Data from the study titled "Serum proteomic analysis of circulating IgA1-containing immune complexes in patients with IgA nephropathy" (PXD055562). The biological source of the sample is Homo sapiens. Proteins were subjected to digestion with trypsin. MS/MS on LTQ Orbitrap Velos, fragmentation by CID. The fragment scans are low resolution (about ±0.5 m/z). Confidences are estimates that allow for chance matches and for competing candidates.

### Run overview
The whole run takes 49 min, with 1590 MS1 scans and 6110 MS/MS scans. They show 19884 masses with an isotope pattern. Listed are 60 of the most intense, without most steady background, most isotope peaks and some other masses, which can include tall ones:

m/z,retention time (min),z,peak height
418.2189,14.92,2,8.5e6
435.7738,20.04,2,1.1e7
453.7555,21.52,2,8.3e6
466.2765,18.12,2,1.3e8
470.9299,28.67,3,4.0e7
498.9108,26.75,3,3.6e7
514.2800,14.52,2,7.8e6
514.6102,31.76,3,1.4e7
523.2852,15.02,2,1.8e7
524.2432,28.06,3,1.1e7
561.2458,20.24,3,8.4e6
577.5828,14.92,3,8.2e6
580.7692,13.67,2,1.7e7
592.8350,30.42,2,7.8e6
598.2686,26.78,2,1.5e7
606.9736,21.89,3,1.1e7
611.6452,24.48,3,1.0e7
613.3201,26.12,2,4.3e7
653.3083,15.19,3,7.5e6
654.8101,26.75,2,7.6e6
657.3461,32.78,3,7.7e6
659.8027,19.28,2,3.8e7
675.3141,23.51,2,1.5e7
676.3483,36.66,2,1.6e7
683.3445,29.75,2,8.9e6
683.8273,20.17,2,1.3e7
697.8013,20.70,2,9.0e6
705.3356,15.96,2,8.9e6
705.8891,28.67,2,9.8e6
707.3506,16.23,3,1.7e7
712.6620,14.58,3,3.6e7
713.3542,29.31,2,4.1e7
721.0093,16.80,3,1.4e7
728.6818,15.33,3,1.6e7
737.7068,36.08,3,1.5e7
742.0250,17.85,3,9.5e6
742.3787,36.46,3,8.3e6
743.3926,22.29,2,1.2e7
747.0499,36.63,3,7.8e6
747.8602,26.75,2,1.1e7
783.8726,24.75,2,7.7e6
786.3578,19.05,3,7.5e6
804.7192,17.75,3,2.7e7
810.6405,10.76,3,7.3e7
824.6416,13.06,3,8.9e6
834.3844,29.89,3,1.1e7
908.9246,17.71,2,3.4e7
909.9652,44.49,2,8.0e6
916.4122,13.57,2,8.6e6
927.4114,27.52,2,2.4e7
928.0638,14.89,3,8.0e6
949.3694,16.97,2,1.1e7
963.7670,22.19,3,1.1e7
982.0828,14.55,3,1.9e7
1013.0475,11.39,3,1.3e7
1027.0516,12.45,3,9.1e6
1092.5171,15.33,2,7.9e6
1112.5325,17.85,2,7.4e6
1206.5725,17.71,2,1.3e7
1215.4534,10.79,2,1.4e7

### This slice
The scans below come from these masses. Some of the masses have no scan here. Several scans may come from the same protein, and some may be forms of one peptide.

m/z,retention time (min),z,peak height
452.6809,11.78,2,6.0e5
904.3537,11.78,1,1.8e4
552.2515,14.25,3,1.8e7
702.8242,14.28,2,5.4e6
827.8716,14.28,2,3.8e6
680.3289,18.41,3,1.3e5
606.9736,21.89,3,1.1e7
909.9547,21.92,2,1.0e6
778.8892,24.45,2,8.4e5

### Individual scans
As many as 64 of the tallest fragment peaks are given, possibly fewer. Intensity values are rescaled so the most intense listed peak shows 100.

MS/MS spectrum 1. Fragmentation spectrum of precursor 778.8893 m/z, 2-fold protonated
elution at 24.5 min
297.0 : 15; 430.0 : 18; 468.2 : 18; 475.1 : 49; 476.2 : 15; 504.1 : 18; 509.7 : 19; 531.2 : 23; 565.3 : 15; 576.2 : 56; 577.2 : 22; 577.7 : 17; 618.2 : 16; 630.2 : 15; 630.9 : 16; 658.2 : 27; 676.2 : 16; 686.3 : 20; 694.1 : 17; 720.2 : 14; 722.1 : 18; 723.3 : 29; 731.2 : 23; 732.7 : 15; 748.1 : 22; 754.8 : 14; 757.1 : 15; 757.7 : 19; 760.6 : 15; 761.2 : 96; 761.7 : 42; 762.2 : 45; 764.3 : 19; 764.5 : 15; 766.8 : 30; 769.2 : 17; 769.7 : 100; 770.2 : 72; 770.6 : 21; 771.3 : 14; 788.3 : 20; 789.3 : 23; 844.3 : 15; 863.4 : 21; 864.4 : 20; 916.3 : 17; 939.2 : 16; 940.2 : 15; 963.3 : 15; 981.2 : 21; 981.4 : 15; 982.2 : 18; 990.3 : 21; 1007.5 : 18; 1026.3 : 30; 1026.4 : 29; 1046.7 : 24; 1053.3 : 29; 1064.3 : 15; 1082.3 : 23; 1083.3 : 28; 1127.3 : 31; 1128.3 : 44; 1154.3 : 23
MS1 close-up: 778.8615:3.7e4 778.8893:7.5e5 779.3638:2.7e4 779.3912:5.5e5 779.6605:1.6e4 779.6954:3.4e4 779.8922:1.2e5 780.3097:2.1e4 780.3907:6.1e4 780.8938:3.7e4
Peptide: ACEVTHQGLSSPVTK
Probability: 0.98
Assigned peaks: b5 504.1, y5 531.2, y11++ 577.7, y6 618.2, y7 731.2, b7 769.2, p-H2O++ 769.7, y8 788.3, y9 916.3, b9 939.2, b10 1026.3, y10 1053.3, y11 1154.3

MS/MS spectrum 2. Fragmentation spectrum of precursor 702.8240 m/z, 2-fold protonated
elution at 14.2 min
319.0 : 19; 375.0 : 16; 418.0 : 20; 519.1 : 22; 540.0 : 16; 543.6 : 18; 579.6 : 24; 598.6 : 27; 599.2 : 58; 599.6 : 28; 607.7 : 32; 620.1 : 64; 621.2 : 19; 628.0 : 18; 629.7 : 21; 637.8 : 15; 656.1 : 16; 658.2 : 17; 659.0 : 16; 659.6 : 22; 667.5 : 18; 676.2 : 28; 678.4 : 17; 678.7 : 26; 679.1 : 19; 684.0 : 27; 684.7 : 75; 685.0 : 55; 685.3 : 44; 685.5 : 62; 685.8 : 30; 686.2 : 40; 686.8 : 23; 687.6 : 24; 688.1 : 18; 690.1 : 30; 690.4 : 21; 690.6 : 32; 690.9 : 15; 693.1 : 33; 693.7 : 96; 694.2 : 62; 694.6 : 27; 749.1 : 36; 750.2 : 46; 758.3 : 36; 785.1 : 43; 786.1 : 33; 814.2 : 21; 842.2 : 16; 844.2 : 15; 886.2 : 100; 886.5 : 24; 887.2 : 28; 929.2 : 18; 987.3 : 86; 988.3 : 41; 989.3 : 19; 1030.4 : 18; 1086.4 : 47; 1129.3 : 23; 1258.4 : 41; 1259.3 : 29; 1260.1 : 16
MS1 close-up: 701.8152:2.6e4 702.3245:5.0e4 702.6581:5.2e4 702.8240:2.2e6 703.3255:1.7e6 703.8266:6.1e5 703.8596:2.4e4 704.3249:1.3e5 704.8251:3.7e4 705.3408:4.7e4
Peptide: SCQVTHEGSTVEK
Probability: 0.99
Assigned peaks: b3 319.0, y3 375.0, b4 418.0, b5 519.1, y10++ 543.6, y11++ 607.7, y6 620.1, y6 iso1 621.2, b12++ 629.7, b6 656.1, p-H2O++ 693.7, y7 749.1, b7 785.1, a8 814.2, b8 842.2, y8 886.2, b9 929.2, y9 987.3, y9 iso1 988.3, b10 1030.4, y10 1086.4, b11 1129.3, b12 1258.4, b12 iso1 1259.3

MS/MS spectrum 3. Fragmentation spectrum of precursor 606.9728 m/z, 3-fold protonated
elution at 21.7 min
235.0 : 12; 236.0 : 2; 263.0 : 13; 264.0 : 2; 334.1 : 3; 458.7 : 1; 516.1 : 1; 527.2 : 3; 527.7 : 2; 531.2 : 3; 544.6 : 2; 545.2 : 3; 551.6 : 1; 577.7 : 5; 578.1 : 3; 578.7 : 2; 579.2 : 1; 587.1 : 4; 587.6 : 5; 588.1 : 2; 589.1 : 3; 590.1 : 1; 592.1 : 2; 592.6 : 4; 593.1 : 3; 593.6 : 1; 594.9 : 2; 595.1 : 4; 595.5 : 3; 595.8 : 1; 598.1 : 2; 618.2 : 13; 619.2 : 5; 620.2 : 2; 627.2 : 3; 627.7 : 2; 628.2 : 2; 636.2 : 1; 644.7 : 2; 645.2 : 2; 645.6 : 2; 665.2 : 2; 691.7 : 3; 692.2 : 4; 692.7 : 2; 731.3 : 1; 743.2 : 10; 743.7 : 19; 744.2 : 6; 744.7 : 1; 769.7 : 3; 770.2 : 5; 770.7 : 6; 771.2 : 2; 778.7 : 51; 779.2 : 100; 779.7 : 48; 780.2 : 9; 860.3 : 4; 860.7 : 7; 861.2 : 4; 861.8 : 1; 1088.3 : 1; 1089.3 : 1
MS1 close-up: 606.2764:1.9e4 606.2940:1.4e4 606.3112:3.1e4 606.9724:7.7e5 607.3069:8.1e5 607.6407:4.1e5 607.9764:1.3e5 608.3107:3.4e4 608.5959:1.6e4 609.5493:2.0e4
Relative to scan 1, this peptide measures about 262.13 Da heavier. Shared peaks include that scan's y5, y6 and y11++.
Peptide: VYACEVTHQGLSSPVTK
Probability: 0.99
Assigned peaks: a2 235.0, b2 263.0, b3 334.1, y10++ 527.2, y5 531.2, b10++ 544.6, y11++ 577.7, y6 618.2, y6 iso1 619.2, y12++ 627.2, b6 665.2, y13++ 691.7, y14++ 743.7, y15++ 779.2, y16++ 860.3

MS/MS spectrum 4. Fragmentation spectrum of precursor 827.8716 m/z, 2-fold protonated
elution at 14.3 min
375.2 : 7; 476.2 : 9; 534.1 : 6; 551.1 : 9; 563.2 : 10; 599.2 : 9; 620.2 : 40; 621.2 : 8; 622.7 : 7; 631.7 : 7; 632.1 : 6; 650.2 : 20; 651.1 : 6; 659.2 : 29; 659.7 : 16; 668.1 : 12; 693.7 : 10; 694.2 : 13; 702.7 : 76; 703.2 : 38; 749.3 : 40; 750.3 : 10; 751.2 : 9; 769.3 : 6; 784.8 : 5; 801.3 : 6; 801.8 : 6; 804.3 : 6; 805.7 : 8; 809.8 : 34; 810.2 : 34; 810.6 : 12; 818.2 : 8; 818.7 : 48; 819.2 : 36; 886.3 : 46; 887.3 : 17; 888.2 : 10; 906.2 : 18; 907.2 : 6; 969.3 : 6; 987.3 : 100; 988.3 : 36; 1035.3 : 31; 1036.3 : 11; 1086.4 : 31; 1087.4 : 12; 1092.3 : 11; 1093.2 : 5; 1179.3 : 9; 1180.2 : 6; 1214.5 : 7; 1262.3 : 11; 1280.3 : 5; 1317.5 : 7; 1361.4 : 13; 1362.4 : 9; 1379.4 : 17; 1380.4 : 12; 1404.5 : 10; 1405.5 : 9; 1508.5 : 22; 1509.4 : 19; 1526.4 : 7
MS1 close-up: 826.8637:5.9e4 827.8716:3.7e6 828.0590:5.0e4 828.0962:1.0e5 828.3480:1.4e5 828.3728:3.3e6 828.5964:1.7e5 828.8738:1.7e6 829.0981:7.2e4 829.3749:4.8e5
Relative to scan 2, the neutral mass is about 250.10 Da heavier. The two peak together, so the shorter may have broken off the longer in the ion source. Shared peaks include scan 2's y3, y6, y7, y8, y9 and y10. Shifted by that mass: scan 2's b4 to 668.1 (b6 here), b5 to 769.3 (b7 here), b6 to 906.2 (b8 here), b7 to 1035.3 (b9 here), b8 to 1092.3 (b10 here).
Peptide: SYSCQVTHEGSTVEK
Probability: 0.99
Assigned peaks: y3 375.2, y4 476.2, b5-H2O 551.1, y5 563.2, y6 620.2, y6 iso1 621.2, b6-H2O 650.2, y12++ 659.2, b6 668.1, y13-H2O++ 693.7, y13++ 702.7, y7 749.3, y7 iso1 750.3, b7 769.3, y14++ 784.8, p-H2O++ 818.7, y8 886.3, y8 iso1 887.3, b8 906.2, b8 iso1 907.2, y9-H2O 969.3, y9 987.3, y9 iso1 988.3, b9 1035.3, b9 iso1 1036.3, y10 1086.4, y10 iso1 1087.4, b10 1092.3, b10 iso1 1093.2, b11 1179.3, b11 iso1 1180.2, y11 1214.5, b12-H2O 1262.3, b12 1280.3, y12 1317.5, b13-H2O 1361.4, b13 1379.4, b13 iso1 1380.4, y13 1404.5, y13 iso1 1405.5, b14 1508.5, b14 iso1 1509.4

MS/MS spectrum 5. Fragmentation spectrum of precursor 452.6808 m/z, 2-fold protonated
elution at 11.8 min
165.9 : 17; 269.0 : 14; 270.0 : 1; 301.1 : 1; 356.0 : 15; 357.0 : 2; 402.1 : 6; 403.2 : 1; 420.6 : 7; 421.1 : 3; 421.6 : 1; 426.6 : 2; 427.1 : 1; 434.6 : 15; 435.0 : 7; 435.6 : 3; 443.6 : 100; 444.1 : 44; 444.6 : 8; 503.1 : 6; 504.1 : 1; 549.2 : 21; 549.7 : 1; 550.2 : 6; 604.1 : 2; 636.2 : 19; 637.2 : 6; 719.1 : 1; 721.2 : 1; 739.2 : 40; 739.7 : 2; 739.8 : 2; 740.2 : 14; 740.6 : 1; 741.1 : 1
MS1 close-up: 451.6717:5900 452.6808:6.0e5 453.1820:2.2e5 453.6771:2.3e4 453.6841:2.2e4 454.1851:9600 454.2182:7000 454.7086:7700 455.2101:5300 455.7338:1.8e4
Peptide: KGDTFSCM(ox)
Probability: 0.99
Assigned peaks: y1 165.9, y2 269.0, y3 356.0, y3 iso1 357.0, b4 402.1, b4 iso1 403.2, p-H2O++ 443.6, y4 503.1, y4 iso1 504.1, b5 549.2, b6 636.2, b6 iso1 637.2, b7 739.2

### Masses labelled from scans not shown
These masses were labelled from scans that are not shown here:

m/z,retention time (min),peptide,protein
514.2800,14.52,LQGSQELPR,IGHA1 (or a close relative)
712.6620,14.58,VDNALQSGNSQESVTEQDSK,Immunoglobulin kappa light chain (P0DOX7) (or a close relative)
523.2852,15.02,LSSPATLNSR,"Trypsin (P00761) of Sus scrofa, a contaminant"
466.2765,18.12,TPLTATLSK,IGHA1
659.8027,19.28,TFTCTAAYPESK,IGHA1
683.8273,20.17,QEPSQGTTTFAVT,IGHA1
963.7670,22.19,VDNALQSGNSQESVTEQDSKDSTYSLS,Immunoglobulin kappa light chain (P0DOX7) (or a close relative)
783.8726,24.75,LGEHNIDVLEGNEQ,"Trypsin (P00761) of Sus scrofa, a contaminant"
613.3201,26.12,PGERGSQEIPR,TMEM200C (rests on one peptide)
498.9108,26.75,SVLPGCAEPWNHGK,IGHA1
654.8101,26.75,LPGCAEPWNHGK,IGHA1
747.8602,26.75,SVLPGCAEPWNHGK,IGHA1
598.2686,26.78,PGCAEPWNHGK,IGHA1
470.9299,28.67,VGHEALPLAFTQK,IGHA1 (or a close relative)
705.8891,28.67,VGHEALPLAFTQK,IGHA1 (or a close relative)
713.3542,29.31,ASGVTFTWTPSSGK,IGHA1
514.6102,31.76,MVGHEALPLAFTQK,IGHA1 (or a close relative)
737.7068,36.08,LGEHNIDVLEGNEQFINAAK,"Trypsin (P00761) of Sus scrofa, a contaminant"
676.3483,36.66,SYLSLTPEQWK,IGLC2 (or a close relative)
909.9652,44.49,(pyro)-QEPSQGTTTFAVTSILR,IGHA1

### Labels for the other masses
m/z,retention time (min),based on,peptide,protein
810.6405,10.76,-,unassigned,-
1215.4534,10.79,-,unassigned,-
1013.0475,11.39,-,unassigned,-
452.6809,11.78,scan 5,KGDTFSCM(ox),IGHA1
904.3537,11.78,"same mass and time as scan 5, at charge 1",KGDTFSCM(ox),IGHA1
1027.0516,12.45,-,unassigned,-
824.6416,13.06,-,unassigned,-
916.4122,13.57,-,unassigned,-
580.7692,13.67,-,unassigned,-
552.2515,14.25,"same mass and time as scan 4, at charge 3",SYSCQVTHEGSTVEK,IGLC2 (or a close relative)
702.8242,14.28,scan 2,SCQVTHEGSTVEK,IGLC2 (or a close relative)
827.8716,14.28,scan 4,SYSCQVTHEGSTVEK,IGLC2 (or a close relative)
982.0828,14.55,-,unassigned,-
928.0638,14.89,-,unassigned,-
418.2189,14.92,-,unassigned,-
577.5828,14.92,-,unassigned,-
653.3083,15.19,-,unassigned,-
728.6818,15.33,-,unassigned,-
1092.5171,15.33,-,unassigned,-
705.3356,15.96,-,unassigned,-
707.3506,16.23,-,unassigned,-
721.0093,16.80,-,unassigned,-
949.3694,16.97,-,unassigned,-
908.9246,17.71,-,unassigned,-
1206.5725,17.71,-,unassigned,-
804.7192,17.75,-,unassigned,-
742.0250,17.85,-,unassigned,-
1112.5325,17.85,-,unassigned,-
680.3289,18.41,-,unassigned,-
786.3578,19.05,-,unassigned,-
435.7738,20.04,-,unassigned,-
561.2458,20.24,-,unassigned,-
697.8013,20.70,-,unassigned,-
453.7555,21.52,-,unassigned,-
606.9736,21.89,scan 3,VYACEVTHQGLSSPVTK,Immunoglobulin kappa light chain (P0DOX7) (or a close relative)
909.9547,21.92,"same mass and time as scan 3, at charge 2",VYACEVTHQGLSSPVTK,Immunoglobulin kappa light chain (P0DOX7) (or a close relative)
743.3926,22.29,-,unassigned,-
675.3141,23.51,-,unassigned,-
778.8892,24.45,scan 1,ACEVTHQGLSSPVTK,Immunoglobulin kappa light chain (P0DOX7) (or a close relative)
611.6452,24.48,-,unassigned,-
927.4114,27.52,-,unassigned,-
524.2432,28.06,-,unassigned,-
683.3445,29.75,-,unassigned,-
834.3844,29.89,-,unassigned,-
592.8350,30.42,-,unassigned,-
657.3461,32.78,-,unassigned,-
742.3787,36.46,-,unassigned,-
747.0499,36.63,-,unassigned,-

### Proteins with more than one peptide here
- Scans 1 and 3: 2 peptides of Immunoglobulin kappa light chain (P0DOX7). These scans cover residues 191-207 of its 214 residues. Each could also come from a close relative.
- Scans 2 and 4: 2 peptides of Immunoglobulin lambda constant 2 (IGLC2, P0DOY2). These scans cover residues 84-98 of its 106 residues. Each could also come from a close relative.